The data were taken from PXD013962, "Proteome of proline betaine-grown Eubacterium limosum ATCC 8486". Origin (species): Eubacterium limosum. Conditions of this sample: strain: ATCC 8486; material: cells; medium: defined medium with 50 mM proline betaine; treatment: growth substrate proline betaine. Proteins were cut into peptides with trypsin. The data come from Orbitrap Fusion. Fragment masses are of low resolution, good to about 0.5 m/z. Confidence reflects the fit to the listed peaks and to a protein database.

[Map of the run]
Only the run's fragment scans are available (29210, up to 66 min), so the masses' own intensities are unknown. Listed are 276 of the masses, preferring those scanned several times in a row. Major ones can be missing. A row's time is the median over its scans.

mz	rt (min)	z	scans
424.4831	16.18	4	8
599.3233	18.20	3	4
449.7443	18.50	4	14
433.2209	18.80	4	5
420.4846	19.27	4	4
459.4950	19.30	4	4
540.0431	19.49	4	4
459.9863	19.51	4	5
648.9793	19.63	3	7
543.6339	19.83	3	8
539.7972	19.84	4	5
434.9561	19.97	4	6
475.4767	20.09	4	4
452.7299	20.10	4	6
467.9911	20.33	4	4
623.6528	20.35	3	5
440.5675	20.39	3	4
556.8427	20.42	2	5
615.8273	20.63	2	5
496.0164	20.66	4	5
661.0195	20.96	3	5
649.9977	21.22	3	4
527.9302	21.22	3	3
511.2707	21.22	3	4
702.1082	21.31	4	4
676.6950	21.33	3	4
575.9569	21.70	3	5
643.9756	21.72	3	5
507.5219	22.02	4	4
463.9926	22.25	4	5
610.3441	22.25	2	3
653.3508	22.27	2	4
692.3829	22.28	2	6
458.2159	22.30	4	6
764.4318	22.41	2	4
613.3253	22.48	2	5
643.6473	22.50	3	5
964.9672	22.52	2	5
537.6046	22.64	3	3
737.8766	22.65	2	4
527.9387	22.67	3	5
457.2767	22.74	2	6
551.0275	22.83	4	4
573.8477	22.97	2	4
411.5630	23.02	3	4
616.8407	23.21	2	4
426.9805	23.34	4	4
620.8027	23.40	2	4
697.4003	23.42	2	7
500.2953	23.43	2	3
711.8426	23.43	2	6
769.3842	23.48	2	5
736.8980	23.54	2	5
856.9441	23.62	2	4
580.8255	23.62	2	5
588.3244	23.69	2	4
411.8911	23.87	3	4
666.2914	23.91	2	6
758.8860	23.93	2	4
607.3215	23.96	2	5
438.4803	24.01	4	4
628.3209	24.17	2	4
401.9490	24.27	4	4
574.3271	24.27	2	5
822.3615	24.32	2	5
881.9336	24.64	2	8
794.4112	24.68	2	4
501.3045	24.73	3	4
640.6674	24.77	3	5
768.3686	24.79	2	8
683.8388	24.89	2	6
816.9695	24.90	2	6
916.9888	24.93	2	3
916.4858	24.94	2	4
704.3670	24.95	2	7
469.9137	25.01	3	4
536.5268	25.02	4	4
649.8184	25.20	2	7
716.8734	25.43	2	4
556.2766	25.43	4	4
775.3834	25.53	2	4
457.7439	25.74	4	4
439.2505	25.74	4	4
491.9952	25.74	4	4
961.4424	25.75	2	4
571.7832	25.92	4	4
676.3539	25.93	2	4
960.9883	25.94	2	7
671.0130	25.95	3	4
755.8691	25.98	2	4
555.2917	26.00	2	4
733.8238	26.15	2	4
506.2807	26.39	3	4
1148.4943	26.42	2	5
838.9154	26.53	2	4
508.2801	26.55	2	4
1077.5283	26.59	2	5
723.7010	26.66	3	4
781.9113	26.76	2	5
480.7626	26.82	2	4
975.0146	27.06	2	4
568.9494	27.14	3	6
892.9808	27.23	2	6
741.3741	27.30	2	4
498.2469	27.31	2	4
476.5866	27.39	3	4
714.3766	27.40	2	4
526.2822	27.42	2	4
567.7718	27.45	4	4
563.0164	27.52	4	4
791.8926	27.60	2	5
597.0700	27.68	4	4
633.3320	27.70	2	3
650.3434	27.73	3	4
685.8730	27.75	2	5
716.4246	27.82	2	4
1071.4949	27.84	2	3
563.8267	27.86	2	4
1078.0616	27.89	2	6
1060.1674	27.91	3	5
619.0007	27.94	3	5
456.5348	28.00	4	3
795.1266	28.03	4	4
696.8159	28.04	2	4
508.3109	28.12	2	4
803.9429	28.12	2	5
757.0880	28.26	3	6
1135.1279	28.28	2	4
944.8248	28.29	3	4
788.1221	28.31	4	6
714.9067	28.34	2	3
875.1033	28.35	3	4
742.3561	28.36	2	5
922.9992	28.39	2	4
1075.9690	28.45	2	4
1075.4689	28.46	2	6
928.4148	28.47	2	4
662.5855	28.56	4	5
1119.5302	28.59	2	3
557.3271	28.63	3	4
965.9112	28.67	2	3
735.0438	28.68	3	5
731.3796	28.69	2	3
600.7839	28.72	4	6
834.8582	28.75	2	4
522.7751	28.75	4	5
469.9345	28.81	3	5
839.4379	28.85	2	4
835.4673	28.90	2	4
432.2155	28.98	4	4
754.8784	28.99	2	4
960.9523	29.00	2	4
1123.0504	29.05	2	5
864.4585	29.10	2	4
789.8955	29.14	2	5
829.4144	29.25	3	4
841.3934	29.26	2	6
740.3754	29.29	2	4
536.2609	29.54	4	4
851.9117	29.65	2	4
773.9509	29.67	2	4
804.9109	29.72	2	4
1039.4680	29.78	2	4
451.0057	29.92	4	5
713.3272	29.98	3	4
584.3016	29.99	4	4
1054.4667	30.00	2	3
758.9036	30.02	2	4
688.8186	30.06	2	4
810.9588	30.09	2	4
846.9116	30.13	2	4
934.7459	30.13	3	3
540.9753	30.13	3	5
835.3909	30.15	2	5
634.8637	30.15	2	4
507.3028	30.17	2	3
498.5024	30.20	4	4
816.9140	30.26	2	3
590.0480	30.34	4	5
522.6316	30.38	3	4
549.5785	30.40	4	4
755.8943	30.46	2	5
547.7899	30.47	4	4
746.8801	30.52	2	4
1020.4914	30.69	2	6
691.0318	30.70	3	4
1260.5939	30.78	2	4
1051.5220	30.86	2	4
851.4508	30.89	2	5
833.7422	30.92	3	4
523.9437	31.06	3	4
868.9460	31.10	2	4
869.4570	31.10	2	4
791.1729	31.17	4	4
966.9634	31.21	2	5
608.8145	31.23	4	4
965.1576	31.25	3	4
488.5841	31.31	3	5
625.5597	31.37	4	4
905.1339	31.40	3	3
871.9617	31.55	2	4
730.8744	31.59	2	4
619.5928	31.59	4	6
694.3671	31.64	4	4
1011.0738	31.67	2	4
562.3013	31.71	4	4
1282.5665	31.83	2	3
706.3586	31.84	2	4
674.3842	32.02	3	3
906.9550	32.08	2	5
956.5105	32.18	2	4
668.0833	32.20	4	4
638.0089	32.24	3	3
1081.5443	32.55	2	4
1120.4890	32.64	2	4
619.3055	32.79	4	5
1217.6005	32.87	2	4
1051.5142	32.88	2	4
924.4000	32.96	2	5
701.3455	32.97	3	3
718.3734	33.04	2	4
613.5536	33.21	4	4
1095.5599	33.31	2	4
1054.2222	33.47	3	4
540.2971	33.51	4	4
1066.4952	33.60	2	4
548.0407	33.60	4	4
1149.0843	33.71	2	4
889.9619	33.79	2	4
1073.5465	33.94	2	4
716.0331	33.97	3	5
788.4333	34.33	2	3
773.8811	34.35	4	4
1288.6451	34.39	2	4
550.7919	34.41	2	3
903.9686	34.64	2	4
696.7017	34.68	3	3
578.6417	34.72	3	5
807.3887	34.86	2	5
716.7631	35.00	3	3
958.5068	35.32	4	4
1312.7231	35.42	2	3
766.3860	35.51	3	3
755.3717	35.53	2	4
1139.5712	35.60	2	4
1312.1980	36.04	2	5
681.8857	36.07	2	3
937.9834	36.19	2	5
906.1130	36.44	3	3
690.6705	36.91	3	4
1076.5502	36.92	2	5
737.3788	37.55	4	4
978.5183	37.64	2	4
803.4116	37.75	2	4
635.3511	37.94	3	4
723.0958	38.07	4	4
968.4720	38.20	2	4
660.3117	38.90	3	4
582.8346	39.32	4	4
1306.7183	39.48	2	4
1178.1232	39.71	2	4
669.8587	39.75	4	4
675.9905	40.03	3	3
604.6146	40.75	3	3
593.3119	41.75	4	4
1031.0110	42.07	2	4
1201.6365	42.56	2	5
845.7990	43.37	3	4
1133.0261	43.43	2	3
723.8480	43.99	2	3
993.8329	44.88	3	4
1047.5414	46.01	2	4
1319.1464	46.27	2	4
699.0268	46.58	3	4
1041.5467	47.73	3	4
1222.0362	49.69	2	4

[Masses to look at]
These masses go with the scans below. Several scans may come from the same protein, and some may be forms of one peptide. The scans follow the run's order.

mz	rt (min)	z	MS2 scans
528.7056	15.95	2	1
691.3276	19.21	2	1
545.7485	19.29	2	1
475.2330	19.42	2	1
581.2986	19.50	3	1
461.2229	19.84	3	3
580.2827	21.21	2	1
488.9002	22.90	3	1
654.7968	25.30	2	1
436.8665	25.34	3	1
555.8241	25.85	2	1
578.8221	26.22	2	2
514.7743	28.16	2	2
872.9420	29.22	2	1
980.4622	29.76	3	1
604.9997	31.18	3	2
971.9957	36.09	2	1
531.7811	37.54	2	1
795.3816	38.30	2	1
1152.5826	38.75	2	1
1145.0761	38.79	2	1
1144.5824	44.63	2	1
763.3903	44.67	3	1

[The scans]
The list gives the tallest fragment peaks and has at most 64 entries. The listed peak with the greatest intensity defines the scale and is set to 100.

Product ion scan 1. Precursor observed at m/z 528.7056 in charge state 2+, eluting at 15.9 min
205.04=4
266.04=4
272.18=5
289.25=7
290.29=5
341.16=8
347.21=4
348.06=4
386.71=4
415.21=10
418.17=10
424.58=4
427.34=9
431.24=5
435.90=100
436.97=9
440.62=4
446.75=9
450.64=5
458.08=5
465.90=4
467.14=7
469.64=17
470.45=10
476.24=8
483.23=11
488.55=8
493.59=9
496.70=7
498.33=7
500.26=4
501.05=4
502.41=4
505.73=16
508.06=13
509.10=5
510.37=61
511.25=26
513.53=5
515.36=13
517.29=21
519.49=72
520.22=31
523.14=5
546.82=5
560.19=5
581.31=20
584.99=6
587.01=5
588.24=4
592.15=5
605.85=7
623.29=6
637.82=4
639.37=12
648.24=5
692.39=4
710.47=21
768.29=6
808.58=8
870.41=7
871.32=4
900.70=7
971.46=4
Peak annotations:
ion	m/z
y2 +NR	289.25
y3 +E	418.17
y4 +Y	581.31
y5 +E	710.47
y6 +C(+57.02)	870.41
y6(2+)	435.90
b3 +GEC(+57.02)	347.21
b4 +E	476.24
b5 +Y	639.37
b6 +E	768.29
y2-NH3	272.18
y5-H2O	692.39
p-H2O(2+)	519.49
y6 M+1	871.32
Suggested sequence: GEC(+57.02)EYENR
Confidence: 99%
Could also be: none
Protein: Transglutaminase-like domain-containing protein (B2M23_13865, A0AAC9W3Y8)

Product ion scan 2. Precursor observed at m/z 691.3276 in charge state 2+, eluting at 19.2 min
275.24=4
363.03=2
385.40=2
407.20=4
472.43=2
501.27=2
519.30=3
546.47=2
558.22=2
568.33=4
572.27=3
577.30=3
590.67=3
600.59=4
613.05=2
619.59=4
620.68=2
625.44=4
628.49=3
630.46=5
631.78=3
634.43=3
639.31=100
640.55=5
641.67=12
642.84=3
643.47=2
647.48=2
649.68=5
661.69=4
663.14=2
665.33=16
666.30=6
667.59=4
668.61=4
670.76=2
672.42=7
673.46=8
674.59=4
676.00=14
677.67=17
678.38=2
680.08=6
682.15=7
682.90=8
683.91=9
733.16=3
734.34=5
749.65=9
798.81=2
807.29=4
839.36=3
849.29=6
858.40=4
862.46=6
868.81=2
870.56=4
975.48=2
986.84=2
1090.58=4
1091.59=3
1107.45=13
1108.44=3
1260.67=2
Peak annotations:
ion	m/z
y4	519.30
y5 +D	634.43
y7 +EV	862.46
b3 +YKD	407.20
b9	1107.45
y4-H2O	501.27
b9 M+1	1108.44
Suggested sequence: YKDIEVDEDQK
Confidence: 90%
Could also be: none
Protein: Transglutaminase-like domain-containing protein (B2M23_13865, A0AAC9W3Y8)

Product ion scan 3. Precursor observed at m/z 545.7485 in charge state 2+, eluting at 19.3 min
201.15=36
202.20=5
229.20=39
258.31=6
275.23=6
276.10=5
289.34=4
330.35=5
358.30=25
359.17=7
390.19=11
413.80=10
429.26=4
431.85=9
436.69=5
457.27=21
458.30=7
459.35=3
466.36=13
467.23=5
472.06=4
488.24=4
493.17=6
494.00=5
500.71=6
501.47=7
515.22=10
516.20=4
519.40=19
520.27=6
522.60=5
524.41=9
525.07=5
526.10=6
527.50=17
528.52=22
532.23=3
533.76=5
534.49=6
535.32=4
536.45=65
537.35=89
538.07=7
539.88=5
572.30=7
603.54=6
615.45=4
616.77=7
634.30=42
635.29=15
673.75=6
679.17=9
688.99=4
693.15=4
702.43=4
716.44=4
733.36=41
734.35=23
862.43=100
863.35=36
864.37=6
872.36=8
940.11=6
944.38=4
Relative to scan 2, this peptide measures about 291.16 Da lighter. Recurring here: scan 2's y4, y5 and y7.
Peak annotations:
ion	m/z
y2 +QK	275.23
y3 +D	390.19
y4 +E	519.40
y5 +D	634.30
y6 +V	733.36
y7 +E	862.43
y7(2+)	431.85
y8(2+) +I	488.24
b2 +DI	229.20
b3 +E	358.30
b4 +V	457.27
b5 +D	572.30
b8 +EDQ	944.38
y6-NH3	716.44
a2	201.15
a4	429.26
p-H2O(2+)	536.45
b3 M+1	359.17
b4 M+1	458.30
y4 M+1	520.27
y5 M+1	635.29
y6 M+1	734.35
y7 M+1	863.35
Suggested sequence: DIEVDEDQK
Confidence: 99%
Could also be: none
Protein: Transglutaminase-like domain-containing protein (B2M23_13865, A0AAC9W3Y8)

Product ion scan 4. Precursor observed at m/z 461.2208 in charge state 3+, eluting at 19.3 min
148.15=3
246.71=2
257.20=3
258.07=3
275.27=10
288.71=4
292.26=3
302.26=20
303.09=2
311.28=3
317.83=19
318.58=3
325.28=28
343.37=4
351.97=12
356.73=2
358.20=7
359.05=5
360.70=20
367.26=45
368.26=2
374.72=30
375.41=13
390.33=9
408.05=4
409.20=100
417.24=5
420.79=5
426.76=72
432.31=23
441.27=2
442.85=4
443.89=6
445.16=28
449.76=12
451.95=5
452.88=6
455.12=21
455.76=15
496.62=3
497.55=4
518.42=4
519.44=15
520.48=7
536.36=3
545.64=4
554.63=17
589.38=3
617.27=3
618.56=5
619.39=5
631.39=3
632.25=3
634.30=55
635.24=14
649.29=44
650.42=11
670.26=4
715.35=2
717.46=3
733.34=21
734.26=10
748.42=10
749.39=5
Compared with scan 3, this peptide measures about 291.16 Da heavier. The peaks in common include scan 3's y2, y3, y5 and y6. Moved by the same mass: scan 3's b3 to 649.29 (b5 here), b4 to 748.42 (b6 here).
Peak annotations:
ion	m/z
y2 +QK	275.27
y3 +D	390.33
y5 +DE	634.30
y5(2+)	317.83
y6 +V	733.34
y6(2+)	367.26
b2 +YK	292.26
b5 +DIE	649.29
b5(2+)	325.28
b6 +V	748.42
b6(2+)	374.72
b9(2+) +DED	554.63
y2-H2O	257.20
b5-H2O	631.39
y5 M+1	635.24
b5 M+1	650.42
y6 M+1	734.26
b6 M+1	749.39
Suggested sequence: YKDIEVDEDQK
Confidence: 99%
Could also be: none
Protein: Transglutaminase-like domain-containing protein (B2M23_13865, A0AAC9W3Y8)

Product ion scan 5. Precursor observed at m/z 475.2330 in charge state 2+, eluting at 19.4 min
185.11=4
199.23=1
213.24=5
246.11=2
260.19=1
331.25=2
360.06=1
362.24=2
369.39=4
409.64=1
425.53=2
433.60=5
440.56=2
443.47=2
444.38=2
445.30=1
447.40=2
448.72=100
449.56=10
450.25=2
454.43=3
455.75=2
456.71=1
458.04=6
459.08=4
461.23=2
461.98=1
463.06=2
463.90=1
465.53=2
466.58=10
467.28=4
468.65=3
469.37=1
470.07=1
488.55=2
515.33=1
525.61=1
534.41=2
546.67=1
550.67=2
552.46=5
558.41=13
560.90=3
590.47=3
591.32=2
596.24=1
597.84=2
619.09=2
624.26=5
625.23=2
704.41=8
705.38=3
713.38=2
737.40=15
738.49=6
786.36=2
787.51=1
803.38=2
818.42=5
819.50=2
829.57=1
Peak annotations:
ion	m/z
y5	590.47
y6 +N	704.41
y7 +N	818.42
b2 +MN	246.11
p-H2O(2+)	466.58
y5 M+1	591.32
y6 M+1	705.38
y7 M+1	819.50
Suggested sequence: MNNMQALK
Confidence: 90%
Could also be: none
Protein: Transglutaminase-like domain-containing protein (B2M23_13865, A0AAC9W3Y8)

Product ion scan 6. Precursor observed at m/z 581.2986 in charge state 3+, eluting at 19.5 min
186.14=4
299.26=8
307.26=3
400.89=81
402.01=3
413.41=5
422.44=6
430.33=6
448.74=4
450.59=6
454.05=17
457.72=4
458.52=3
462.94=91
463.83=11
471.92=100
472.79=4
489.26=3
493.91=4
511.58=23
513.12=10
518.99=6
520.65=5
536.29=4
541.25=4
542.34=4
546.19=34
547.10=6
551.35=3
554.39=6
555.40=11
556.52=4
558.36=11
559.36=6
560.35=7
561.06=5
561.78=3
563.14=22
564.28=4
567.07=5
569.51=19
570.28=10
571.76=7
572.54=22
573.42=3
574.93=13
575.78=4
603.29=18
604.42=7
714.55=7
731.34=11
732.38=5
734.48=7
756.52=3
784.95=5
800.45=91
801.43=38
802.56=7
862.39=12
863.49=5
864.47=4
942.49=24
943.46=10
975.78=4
Peak annotations:
ion	m/z
y7	800.45
y7(2+)	400.89
y9(2+) +SV	493.91
b4	454.05
b7 +NST	756.52
b8(2+) +S	422.44
b9 +V	942.49
b9(2+)	471.92
b3-H2O	307.26
b9-H2O(2+)	462.94
y7 M+1	801.43
b9 M+1	943.46
Suggested sequence: ARPENSTSVPADQITR
Confidence: 90%
Could also be: none
Protein: Uncharacterized protein (B2M23_07800, A0AAC9QTM7)

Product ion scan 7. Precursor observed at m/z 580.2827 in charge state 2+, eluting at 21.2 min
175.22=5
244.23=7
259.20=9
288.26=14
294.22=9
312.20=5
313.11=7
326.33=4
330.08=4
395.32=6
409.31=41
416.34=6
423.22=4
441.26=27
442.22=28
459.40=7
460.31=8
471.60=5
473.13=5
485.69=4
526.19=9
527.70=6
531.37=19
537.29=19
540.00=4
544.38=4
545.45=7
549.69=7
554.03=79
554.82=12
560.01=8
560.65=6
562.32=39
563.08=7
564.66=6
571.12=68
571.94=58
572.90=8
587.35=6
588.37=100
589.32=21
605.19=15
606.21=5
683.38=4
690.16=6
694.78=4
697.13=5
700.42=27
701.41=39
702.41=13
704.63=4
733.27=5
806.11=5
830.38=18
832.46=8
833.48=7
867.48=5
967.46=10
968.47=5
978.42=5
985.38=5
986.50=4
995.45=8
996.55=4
Peak annotations:
ion	m/z
y1 +R	175.22
y2 +I	288.26
y3 +Q	416.34
y4 +N(+0.98)	531.37
y5 +G	588.37
y6 +L	701.41
y7 +E	830.38
b3 +EAE	330.08
b9	985.38
y6-H2O	683.38
b3-H2O	312.20
b4-H2O	441.26
b4-NH3	442.22
b9-H2O	967.46
p-H2O(2+)	571.12
y5 M+1	589.32
y6 M+1	702.41
Suggested sequence: EAEELGN(+0.98)QIR
Confidence: 95%
Could also be: none
Protein: Transglutaminase-like domain-containing protein (B2M23_13865, A0AAC9W3Y8)

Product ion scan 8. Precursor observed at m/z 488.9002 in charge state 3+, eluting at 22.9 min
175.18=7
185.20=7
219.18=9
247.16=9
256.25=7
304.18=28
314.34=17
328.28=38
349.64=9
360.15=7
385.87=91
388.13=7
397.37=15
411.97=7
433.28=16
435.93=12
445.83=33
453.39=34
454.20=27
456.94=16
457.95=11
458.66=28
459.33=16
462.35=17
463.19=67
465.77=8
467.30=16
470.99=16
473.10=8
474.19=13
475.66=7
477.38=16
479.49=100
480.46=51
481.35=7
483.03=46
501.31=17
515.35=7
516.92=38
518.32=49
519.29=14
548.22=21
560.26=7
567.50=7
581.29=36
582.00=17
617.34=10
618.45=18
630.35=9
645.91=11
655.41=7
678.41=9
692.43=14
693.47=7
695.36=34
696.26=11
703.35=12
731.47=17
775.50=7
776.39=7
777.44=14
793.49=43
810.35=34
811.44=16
Peak annotations:
ion	m/z
y1 +R	175.18
y2 +E	304.18
y3 +E	433.28
y4 +D	548.22
y5 +F	695.36
y6 +D	810.35
y7(2+) +H	474.19
b4	518.32
b5 +H	655.41
b5(2+)	328.28
b6(2+) +D	385.87
b7(2+) +F	459.33
b8(2+) +D	516.92
b9(2+) +E	581.29
b4-NH3	501.31
b10(2+) or y10-H2O(2+)	645.91
p-H2O(3+)	483.03
b4 M+1	519.29
y5 M+1	696.26
y6 M+1	811.44
Suggested sequence: RLTFHDFDEER
Confidence: 99%
Could also be: none
Protein: Transglutaminase-like domain-containing protein (B2M23_13865, A0AAC9W3Y8)

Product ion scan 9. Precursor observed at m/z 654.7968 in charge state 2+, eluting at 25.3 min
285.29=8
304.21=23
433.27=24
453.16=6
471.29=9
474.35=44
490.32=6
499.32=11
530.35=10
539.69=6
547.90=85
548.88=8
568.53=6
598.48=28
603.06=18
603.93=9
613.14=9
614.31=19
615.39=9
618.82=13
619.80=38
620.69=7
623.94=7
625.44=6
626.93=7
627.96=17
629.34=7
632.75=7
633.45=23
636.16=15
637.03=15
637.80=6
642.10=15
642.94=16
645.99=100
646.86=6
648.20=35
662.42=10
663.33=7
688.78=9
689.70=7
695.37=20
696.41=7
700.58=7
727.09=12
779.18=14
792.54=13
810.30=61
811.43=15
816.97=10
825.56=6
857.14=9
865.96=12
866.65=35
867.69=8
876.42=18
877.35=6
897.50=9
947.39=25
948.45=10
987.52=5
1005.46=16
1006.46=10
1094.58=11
Compared with scan 8, this peptide measures about 156.10 Da lighter. Shared peaks include that scan's y2, y3, y5, y6 and y7(2+). Moved by the same mass: that scan's b5 to 499.32 (b4 here).
Peak annotations:
ion	m/z
y2 +ER	304.21
y3 +E	433.27
y5 +FD	695.37
y6 +D	810.30
y7 +H	947.39
y7(2+)	474.35
y8 +F	1094.58
y8(2+)	547.90
y9(2+) +T	598.48
b4	499.32
b5 +D	614.31
b7 +FD	876.42
b8 +E	1005.46
b8-H2O	987.52
a4	471.29
p-H2O(2+)	645.99
b5 M+1	615.39
y5 M+1	696.41
y6 M+1	811.43
b7 M+1	877.35
y7 M+1	948.45
b8 M+1	1006.46
Suggested sequence: LTFHDFDEER
Confidence: 99%
Could also be: none
Protein: Transglutaminase-like domain-containing protein (B2M23_13865, A0AAC9W3Y8)

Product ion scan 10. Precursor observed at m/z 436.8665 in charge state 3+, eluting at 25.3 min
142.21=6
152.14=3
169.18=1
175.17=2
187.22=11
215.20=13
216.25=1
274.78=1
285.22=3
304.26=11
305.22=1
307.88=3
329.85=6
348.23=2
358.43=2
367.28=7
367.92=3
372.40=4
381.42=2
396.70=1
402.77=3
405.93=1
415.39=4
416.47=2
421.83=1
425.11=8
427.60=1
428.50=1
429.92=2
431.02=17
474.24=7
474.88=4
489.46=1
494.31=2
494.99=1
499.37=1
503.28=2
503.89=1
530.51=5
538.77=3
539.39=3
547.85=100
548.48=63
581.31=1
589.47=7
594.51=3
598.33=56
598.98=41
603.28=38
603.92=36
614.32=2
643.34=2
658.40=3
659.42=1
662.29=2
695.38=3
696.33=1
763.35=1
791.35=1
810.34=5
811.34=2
Same neutral mass as scan 9, in a different charge state and at about the same time. The peaks in common include that scan's y2, y5, y6, y7(2+), y8(2+) and y9(2+).
Peak annotations:
ion	m/z
y2 +ER	304.26
y5 +FDE	695.38
y6 +D	810.34
y7(2+) +H	474.24
y8(2+) +F	547.85
y9(2+) +T	598.33
b2 +LT	215.20
b5(2+) +FHD	307.88
b6(2+) +F	381.42
y8-H2O(2+)	538.77
a2	187.22
p-H2O(3+)	431.02
y5 M+1	696.33
y6 M+1	811.34
Suggested sequence: LTFHDFDEER
Confidence: 99%
Could also be: none
Protein: Transglutaminase-like domain-containing protein (B2M23_13865, A0AAC9W3Y8)

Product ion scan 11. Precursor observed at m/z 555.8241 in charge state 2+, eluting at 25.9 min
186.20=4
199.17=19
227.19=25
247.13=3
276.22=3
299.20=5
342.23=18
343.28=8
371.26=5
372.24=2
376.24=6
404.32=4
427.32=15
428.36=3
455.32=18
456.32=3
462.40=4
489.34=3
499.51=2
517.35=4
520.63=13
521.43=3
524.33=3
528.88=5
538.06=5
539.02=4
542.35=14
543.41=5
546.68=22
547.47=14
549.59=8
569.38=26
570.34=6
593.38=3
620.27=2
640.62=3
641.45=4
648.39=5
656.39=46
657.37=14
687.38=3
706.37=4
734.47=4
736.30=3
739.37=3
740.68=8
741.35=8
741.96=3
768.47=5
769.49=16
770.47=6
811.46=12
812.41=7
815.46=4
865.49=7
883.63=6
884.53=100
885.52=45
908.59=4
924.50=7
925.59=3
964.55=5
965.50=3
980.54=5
Peak annotations:
ion	m/z
y3 +PVK	343.28
y5 +PE	569.38
y6 +S	656.39
y7 +I	769.49
y8 +D	884.53
b2 +LI	227.19
b3 +D	342.23
b4 +I	455.32
b5 +S	542.35
b7 +PE	768.47
b8 +P	865.49
b9 +V	964.55
y9-NH3	980.54
b5-H2O	524.33
a2	199.17
a4	427.32
p-H2O(2+)	546.68
b4 M+1	456.32
b5 M+1	543.41
y5 M+1	570.34
y6 M+1	657.37
y7 M+1	770.47
y8 M+1	885.52
b9 M+1	965.50
Suggested sequence: LIDISPEPVK
Confidence: 99%
Could also be: none
Protein: Transglutaminase-like domain-containing protein (B2M23_13865, A0AAC9W3Y8)

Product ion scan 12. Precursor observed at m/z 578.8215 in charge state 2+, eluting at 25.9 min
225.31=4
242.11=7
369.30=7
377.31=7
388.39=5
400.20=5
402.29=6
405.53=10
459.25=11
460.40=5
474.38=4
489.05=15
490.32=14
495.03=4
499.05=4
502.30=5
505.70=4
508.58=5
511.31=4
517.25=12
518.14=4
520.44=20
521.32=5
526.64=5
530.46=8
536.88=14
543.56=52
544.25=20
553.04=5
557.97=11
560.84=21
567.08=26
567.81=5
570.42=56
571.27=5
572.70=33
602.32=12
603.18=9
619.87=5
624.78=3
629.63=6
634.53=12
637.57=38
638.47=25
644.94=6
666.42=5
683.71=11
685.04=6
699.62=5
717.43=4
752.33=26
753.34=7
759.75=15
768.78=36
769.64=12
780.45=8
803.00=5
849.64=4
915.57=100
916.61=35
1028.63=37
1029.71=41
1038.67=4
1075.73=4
Peak annotations:
ion	m/z
y4	490.32
y5 +F	637.57
y6 +D	752.33
y7 +Y	915.57
y8 +I	1028.63
b2 +KI	242.11
b3 +Y	405.53
b4 +D	520.44
b6 +FI	780.45
b2-NH3	225.31
b3-NH3	388.39
b4-H2O	502.30
b4 M+1	521.32
y6 M+1	753.34
y7 M+1	916.61
Suggested sequence: KIYDFITTR
Confidence: 99%
Could also be: none
Protein: Transglutaminase-like domain-containing protein (B2M23_13865, A0AAC9W3Y8)

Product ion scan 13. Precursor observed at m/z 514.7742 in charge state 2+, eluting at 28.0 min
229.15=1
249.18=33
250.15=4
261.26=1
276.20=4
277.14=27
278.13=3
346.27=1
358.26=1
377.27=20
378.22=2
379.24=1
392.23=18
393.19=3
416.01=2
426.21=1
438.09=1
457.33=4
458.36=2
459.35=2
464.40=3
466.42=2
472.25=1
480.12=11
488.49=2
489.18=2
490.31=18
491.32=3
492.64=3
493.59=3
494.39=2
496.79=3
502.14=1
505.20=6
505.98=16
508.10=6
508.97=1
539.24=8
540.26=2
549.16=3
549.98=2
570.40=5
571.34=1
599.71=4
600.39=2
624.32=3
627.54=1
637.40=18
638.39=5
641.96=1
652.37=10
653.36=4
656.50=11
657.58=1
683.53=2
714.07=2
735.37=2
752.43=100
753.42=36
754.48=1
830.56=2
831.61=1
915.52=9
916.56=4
Against scan 12, the neutral mass is about 128.09 Da lighter. Recurring here: that scan's y4, y5, y6 and y7. Shifted by that mass: that scan's b3 to 277.14 (b2 here), b4 to 392.23 (b3 here), b6 to 652.37 (b5 here).
Peak annotations:
ion	m/z
y2 +TR	276.20
y3 +T	377.27
y4 +I	490.31
y5 +F	637.40
y6 +D	752.43
y7 +Y	915.52
b2 +IY	277.14
b3 +D	392.23
b4 +F	539.24
b5 +I	652.37
a2	249.18
p-H2O(2+)	505.98
y3 M+1	378.22
b3 M+1	393.19
y4 M+1	491.32
b4 M+1	540.26
y5 M+1	638.39
b5 M+1	653.36
y7 M+1	916.56
Suggested sequence: IYDFITTR
Confidence: 99%
Could also be: none
Protein: Transglutaminase-like domain-containing protein (B2M23_13865, A0AAC9W3Y8)

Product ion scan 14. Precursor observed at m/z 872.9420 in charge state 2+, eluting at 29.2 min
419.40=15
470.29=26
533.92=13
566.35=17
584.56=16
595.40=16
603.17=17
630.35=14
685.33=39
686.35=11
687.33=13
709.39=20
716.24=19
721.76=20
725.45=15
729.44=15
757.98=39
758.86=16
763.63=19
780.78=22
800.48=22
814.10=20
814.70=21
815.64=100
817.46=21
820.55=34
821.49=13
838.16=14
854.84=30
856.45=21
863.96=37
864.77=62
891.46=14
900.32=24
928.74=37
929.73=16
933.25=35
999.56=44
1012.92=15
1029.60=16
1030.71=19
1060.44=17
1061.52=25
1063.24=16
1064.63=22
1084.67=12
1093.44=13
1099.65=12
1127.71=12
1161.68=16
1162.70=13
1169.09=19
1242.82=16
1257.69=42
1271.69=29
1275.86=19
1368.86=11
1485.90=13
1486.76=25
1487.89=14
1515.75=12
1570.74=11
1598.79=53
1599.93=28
Peak annotations:
ion	m/z
y4	470.29
y5 +N	584.56
y6 +T	685.33
y7 +E	814.70
y9 +GG	928.74
y10 +T	1029.60
y12 +EL	1271.69
b5	603.17
b6 +L	716.24
b7 +T	817.46
b10 +GGE	1060.44
b11 +T	1161.68
b14 +NPL	1485.90
b15 +I	1598.79
y5-H2O	566.35
b8-H2O	856.45
b12-H2O	1257.69
p-H2O(2+)	863.96
p-NH3(2+)	864.77
y6 M+1	686.35
y9 M+1	929.73
b11 M+1	1162.70
b15 M+1	1599.93
Suggested sequence: ALC(+57.02)EELTGGETNPLIK
Confidence: 99%
Could also be: none
Protein: Transglutaminase-like domain-containing protein (B2M23_13865, A0AAC9W3Y8)

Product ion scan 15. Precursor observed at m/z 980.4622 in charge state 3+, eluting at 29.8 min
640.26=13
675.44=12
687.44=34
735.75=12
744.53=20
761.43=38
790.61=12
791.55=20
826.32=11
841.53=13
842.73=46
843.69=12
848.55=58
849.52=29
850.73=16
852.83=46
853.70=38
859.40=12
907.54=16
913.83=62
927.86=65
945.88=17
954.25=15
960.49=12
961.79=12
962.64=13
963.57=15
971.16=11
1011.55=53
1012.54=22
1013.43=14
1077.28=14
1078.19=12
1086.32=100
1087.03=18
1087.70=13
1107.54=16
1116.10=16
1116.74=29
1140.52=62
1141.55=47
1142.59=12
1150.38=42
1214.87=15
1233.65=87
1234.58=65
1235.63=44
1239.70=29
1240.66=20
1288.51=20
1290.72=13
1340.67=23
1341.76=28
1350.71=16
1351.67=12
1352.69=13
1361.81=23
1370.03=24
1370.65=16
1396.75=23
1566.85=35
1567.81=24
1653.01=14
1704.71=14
Peak annotations:
ion	m/z
y6	761.43
y7 +S	848.55
y8 +Y	1011.55
y9 +E	1140.52
y10 +V	1239.70
y11 +T	1340.67
y12(2+) +F	744.53
y14(2+) +DT	852.83
y19(2+)	1086.32
y20(2+) +K	1150.38
y21(2+) +E	1214.87
y22(2+) +F	1288.51
y22(3+)	859.40
y23(2+) +Y	1370.03
y23(3+)	913.83
b5	640.26
b9	1107.54
b12 +AGD	1350.71
b24(2+)	1396.75
b15-H2O(2+)	841.53
y7 M+1	849.52
y8 M+1	1012.54
y9 M+1	1141.55
y10 M+1	1240.66
b12 M+1	1351.67
Suggested sequence: TVYFEKPLEAGDTFTVEYSYENHAK at M+1
Confidence: 70%
Could also be: TVYFEKPLEAGDTFTVEYSYEN(+0.98)HAK (30%)
Protein: Transglutaminase-like domain-containing protein (B2M23_13865, A0AAC9W3Y8)

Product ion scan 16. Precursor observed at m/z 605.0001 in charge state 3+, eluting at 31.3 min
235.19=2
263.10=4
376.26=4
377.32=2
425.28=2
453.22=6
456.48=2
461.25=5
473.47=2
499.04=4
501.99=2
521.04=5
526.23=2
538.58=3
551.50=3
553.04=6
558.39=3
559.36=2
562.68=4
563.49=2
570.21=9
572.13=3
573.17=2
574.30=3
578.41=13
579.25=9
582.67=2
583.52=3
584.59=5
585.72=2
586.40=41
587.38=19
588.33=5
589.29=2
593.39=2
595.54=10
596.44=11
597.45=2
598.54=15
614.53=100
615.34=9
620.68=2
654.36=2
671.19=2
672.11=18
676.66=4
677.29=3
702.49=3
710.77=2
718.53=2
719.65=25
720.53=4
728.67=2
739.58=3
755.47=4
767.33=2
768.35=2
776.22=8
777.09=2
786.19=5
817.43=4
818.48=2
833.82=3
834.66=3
Peak annotations:
ion	m/z
y4	461.25
y5 +I	574.30
y6 +Q	702.49
y7 +D	817.43
y11(2+)	614.53
y13(2+) +PI	719.65
b2 +VY	263.10
b3 +L	376.26
b5 +PI	586.40
b5 M+1	587.38
y7 M+1	818.48
Suggested sequence: VYLPIPQNADQISNIK
Confidence: 99%
Could also be: none
Protein: Transglutaminase-like domain-containing protein (B2M23_13865, A0AAC9W3Y8)

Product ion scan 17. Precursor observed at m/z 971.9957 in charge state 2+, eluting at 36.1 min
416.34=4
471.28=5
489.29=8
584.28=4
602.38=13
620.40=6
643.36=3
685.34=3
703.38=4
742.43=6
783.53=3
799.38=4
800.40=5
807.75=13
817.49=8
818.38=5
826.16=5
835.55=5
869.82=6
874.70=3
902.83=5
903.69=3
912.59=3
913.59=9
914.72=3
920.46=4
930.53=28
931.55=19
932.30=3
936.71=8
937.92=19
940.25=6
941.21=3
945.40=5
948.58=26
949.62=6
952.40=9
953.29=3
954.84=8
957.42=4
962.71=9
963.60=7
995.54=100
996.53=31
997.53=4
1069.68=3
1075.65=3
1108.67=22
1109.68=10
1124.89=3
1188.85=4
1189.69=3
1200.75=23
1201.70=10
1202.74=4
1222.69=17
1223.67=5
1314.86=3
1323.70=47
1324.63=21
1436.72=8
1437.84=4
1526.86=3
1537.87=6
Peak annotations:
ion	m/z
y7	783.53
y9 +PD	995.54
y10 +I	1108.67
y11 +N	1222.69
y12 +T	1323.70
y14 +TI	1537.87
y15(2+) +L	826.16
b7	835.55
b8 +I	948.58
y5-H2O	471.28
b6-H2O	703.38
b7-H2O	817.49
b8-H2O	930.53
b5-H2O or y6-H2O	602.38
b8 M+1	949.62
y9 M+1	996.53
y10 M+1	1109.68
y11 M+1	1223.67
y12 M+1	1324.63
Suggested sequence: EYLTITNIPDYMATGLK
Confidence: 99%
Could also be: none
Protein: Transglutaminase-like domain-containing protein (B2M23_13865, A0AAC9W3Y8)

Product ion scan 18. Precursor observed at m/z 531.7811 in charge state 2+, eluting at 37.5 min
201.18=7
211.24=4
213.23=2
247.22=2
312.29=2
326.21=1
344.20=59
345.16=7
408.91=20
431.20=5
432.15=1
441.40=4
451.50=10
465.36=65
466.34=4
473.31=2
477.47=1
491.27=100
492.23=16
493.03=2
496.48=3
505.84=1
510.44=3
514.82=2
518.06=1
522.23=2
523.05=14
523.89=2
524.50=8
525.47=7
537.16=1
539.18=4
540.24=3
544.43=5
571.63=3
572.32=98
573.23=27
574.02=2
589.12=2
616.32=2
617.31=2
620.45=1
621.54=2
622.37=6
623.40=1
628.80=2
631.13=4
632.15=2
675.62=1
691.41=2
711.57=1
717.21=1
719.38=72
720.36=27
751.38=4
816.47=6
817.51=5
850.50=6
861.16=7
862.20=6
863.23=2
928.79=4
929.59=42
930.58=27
Peak annotations:
ion	m/z
y3 +PID	344.20
y4 +F	491.27
y5 +M	622.37
y6 +E	751.38
y7 +V	850.50
b2 +VI	213.23
b4 +VE	441.40
b5 +M	572.32
b6 +F	719.38
b7 +P	816.47
b8 +I	929.59
a5	544.43
p-H2O(2+)	523.05
y4 M+1	492.23
b5 M+1	573.23
y5 M+1	623.40
b6 M+1	720.36
b8 M+1	930.58
Suggested sequence: VIVEMFPID
Confidence: 99%
Could also be: none
Protein: Transglutaminase-like domain-containing protein (B2M23_13865, A0AAC9W3Y8)

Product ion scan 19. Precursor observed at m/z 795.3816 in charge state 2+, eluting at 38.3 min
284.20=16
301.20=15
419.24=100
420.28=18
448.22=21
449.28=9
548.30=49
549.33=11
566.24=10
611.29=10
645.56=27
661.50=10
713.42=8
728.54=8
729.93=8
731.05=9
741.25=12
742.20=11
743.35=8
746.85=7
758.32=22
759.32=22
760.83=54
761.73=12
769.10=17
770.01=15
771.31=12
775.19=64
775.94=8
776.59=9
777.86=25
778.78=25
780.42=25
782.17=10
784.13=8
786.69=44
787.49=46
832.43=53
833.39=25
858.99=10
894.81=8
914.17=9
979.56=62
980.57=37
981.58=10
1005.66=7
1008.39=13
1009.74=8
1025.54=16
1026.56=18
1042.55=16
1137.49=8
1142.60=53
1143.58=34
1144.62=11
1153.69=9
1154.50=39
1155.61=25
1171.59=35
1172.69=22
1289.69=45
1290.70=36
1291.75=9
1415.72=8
Peak annotations:
ion	m/z
y3 +PFR	419.24
y4 +E	548.30
y5 +L	661.50
y7 +GN	832.43
y8 +F	979.56
y9 +Y	1142.60
y10 +F	1289.69
y10(2+)	645.56
b2 +WN	301.20
b3 +F	448.22
b4 +Y	611.29
b5 +F	758.32
b8 +GNL	1042.55
b9 +E	1171.59
b11 +PF	1415.72
b2-NH3	284.20
b5-NH3	741.25
b8-NH3	1025.54
b9-NH3	1154.50
p-H2O(2+)	786.69
y4 M+1	549.33
y7 M+1	833.39
y8 M+1	980.57
y9 M+1	1143.58
b9-NH3 M+1	1155.61
b9 M+1	1172.69
y10 M+1	1290.70
Suggested sequence: WNFYFGNLEPFR
Confidence: 99%
Could also be: none
Protein: Transglutaminase-like domain-containing protein (B2M23_13865, A0AAC9W3Y8)

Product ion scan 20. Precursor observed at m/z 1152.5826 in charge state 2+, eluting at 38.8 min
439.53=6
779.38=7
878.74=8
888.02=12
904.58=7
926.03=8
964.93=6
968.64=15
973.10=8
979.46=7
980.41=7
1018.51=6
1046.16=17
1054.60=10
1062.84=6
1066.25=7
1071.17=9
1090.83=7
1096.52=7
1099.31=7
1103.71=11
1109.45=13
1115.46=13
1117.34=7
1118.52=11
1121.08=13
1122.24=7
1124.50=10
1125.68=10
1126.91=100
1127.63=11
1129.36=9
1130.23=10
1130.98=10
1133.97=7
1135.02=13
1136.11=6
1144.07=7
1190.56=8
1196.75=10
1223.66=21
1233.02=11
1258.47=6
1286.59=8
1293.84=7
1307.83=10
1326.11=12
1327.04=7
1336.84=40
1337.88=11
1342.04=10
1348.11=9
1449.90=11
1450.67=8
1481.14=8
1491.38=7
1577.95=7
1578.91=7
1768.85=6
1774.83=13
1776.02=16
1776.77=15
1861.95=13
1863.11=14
Peak annotations:
ion	m/z
y6	779.38
y7 +V	878.74
y8 +T	979.46
y10 +DE	1223.66
y11 +L	1336.84
y12 +I	1449.90
y13 +E	1578.91
y15 +PV	1774.83
y15(2+)	888.02
y16 +S	1861.95
b9	968.64
b11 +LD	1196.75
b16	1768.85
b12-H2O	1307.83
y11 M+1	1337.88
y15 M+1	1776.02
y16 M+1	1863.11
Suggested sequence: TIEVSPVEILDETVNEM(+15.99)IEK
Confidence: 99%
Could also be: none
Protein: Transglutaminase-like domain-containing protein (B2M23_13865, A0AAC9W3Y8)

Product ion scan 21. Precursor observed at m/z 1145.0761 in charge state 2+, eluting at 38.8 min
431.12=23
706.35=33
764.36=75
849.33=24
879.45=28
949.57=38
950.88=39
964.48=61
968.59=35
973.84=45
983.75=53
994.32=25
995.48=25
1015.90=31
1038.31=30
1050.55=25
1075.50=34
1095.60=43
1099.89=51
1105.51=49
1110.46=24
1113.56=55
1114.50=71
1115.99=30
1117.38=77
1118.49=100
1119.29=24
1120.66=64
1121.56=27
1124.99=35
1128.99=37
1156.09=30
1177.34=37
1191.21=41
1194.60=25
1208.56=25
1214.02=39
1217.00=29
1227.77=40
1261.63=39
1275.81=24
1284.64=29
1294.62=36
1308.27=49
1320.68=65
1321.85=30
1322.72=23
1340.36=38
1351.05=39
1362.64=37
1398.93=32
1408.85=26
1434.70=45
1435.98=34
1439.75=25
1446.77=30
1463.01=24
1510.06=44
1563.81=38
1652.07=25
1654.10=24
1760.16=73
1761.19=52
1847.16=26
Against scan 20, the neutral mass is about 15.01 Da lighter. Recurring here: that scan's b9. Moved by the same mass: scan 20's y6 to 764.36, y8 to 964.48, y10 to 1208.56, y12 to 1434.70, y13 to 1563.81.
Peak annotations:
ion	m/z
y6	764.36
y8 +TV	964.48
y10 +DE	1208.56
y12 +IL	1434.70
y13 +E	1563.81
y17(2+)	973.84
y18(2+) +E	1038.31
b9	968.59
b13-H2O	1408.85
Suggested sequence: TIEVSPVEILDETVN(+0.98)EMIEK
Confidence: 90%
Could also be: none
Protein: Transglutaminase-like domain-containing protein (B2M23_13865, A0AAC9W3Y8)

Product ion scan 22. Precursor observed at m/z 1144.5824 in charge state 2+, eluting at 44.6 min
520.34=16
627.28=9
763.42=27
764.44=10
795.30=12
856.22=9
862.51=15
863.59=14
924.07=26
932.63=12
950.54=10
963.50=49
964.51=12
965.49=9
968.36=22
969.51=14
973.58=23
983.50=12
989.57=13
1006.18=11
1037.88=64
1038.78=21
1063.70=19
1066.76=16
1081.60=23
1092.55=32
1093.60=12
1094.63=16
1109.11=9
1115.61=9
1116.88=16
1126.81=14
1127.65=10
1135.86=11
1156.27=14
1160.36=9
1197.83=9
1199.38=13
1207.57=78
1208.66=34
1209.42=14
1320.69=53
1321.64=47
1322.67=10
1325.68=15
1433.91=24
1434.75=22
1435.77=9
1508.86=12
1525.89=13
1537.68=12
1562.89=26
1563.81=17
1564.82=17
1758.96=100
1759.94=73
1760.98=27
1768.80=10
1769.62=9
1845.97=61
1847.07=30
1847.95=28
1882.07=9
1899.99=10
Compared with scan 20, the neutral mass is about 16.00 Da lighter. Shared peaks include that scan's b16. Moved by the same mass: that scan's y6 to 763.42, y7 to 862.51, y8 to 963.50, y10 to 1207.57, y11 to 1320.69.
Peak annotations:
ion	m/z
y4	520.34
y6 +NE	763.42
y7 +V	862.51
y8 +T	963.50
y9 +E	1092.55
y10 +D	1207.57
y11 +L	1320.69
y12 +I	1433.91
y13 +E	1562.89
y15 +PV	1758.96
y16 +S	1845.97
y18(2+) +EV	1037.88
b6	627.28
b10	1081.60
b12 +DE	1325.68
b14 +TV	1525.89
b16 +NE	1768.80
b17 +M	1899.99
b9-H2O	950.54
b10-H2O	1063.70
p-H2O(2+)	1135.86
y6 M+1	764.44
y8 M+1	964.51
y9 M+1	1093.60
y10 M+1	1208.66
y11 M+1	1321.64
y12 M+1	1434.75
y13 M+1	1563.81
y15 M+1	1759.94
b16 M+1	1769.62
y16 M+1	1847.07
Suggested sequence: TIEVSPVEILDETVNEMIEK
Confidence: 99%
Could also be: none
Protein: Transglutaminase-like domain-containing protein (B2M23_13865, A0AAC9W3Y8)

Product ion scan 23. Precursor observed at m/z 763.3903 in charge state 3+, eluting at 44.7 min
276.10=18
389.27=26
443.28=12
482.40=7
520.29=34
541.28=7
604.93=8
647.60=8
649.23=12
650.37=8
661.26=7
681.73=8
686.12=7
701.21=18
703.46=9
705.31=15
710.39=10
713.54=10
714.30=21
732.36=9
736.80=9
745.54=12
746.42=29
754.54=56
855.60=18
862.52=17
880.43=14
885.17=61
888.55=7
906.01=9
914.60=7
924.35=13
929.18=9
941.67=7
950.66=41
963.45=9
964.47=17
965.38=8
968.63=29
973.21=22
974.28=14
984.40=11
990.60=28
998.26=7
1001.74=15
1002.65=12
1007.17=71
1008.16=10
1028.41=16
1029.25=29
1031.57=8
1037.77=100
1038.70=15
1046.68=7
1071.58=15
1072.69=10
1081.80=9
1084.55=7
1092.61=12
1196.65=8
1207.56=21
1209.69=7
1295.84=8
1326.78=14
The same neutral mass as scan 22, in a different charge state and at about the same time. Shared peaks include that scan's b10, y4, y7, y8, y9, y10 and y18(2+).
Peak annotations:
ion	m/z
y2 +EK	276.10
y3 +I	389.27
y4 +M	520.29
y5 +E	649.23
y7 +VN	862.52
y8 +T	963.45
y8(2+)	482.40
y9 +E	1092.61
y10 +D	1207.56
y11(2+) +L	661.26
y15(2+)	880.43
y17(2+) +VS	973.21
y18(2+) +E	1037.77
b4	443.28
b8	855.60
b9 +I	968.63
b10 +L	1081.80
b10(2+)	541.28
b11 +D	1196.65
b13(2+) +ET	714.30
b16(2+) +VNE	885.17
b17(2+) +M	950.66
b18(2+) +I	1007.17
b19(2+) +E	1071.58
y6-NH3	746.42
y16-H2O(2+)	914.60
b14-H2O(2+)	754.54
b17-H2O(2+)	941.67
b18-H2O(2+)	998.26
Suggested sequence: TIEVSPVEILDETVNEMIEK
Confidence: 99%
Could also be: none
Protein: Transglutaminase-like domain-containing protein (B2M23_13865, A0AAC9W3Y8)

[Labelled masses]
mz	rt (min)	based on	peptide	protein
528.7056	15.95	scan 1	GEC(+57.02)EYENR	Transglutaminase-like domain-containing protein (A0AAC9W3Y8)
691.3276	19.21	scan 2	YKDIEVDEDQK	Transglutaminase-like domain-containing protein (A0AAC9W3Y8)
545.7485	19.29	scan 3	DIEVDEDQK	Transglutaminase-like domain-containing protein (A0AAC9W3Y8)
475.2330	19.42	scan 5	MNNMQALK	Transglutaminase-like domain-containing protein (A0AAC9W3Y8)
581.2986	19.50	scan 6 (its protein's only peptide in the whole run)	ARPENSTSVPADQITR	Uncharacterized protein (A0AAC9QTM7) (rests on one peptide)
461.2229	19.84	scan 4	YKDIEVDEDQK	Transglutaminase-like domain-containing protein (A0AAC9W3Y8)
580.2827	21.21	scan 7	EAEELGN(+0.98)QIR	Transglutaminase-like domain-containing protein (A0AAC9W3Y8)
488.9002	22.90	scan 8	RLTFHDFDEER	Transglutaminase-like domain-containing protein (A0AAC9W3Y8)
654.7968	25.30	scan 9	LTFHDFDEER	Transglutaminase-like domain-containing protein (A0AAC9W3Y8)
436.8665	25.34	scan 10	LTFHDFDEER	Transglutaminase-like domain-containing protein (A0AAC9W3Y8)
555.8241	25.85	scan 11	LIDISPEPVK	Transglutaminase-like domain-containing protein (A0AAC9W3Y8)
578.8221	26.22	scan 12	KIYDFITTR	Transglutaminase-like domain-containing protein (A0AAC9W3Y8)
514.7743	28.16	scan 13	IYDFITTR	Transglutaminase-like domain-containing protein (A0AAC9W3Y8)
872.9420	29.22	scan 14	ALC(+57.02)EELTGGETNPLIK	Transglutaminase-like domain-containing protein (A0AAC9W3Y8)
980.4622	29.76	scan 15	TVYFEKPLEAGDTFTVEYSYENHAK at M+1 (uncertain)	Transglutaminase-like domain-containing protein (A0AAC9W3Y8)
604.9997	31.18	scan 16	VYLPIPQNADQISNIK	Transglutaminase-like domain-containing protein (A0AAC9W3Y8)
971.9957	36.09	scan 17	EYLTITNIPDYMATGLK	Transglutaminase-like domain-containing protein (A0AAC9W3Y8)
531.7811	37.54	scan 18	VIVEMFPID	Transglutaminase-like domain-containing protein (A0AAC9W3Y8)
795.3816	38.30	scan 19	WNFYFGNLEPFR	Transglutaminase-like domain-containing protein (A0AAC9W3Y8)
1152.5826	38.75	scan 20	TIEVSPVEILDETVNEM(+15.99)IEK	Transglutaminase-like domain-containing protein (A0AAC9W3Y8)
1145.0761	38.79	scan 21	TIEVSPVEILDETVN(+0.98)EMIEK	Transglutaminase-like domain-containing protein (A0AAC9W3Y8)
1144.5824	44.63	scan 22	TIEVSPVEILDETVNEMIEK	Transglutaminase-like domain-containing protein (A0AAC9W3Y8)
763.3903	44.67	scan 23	TIEVSPVEILDETVNEMIEK	Transglutaminase-like domain-containing protein (A0AAC9W3Y8)

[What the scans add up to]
- Scans 1, 2, 3, 4, 5, 7, 8, 9, 10, 11, 12, 13, 14, 15, 16, 17, 18, 19, 20, 21, 22 and 23: 17 peptides of Transglutaminase-like domain-containing protein (B2M23_13865, A0AAC9W3Y8). These scans cover residues 1-8, 119-149, 167-202, 212-236, 269-284, 287-295, 303-319, 388-399 and 427-454 of its 454 residues.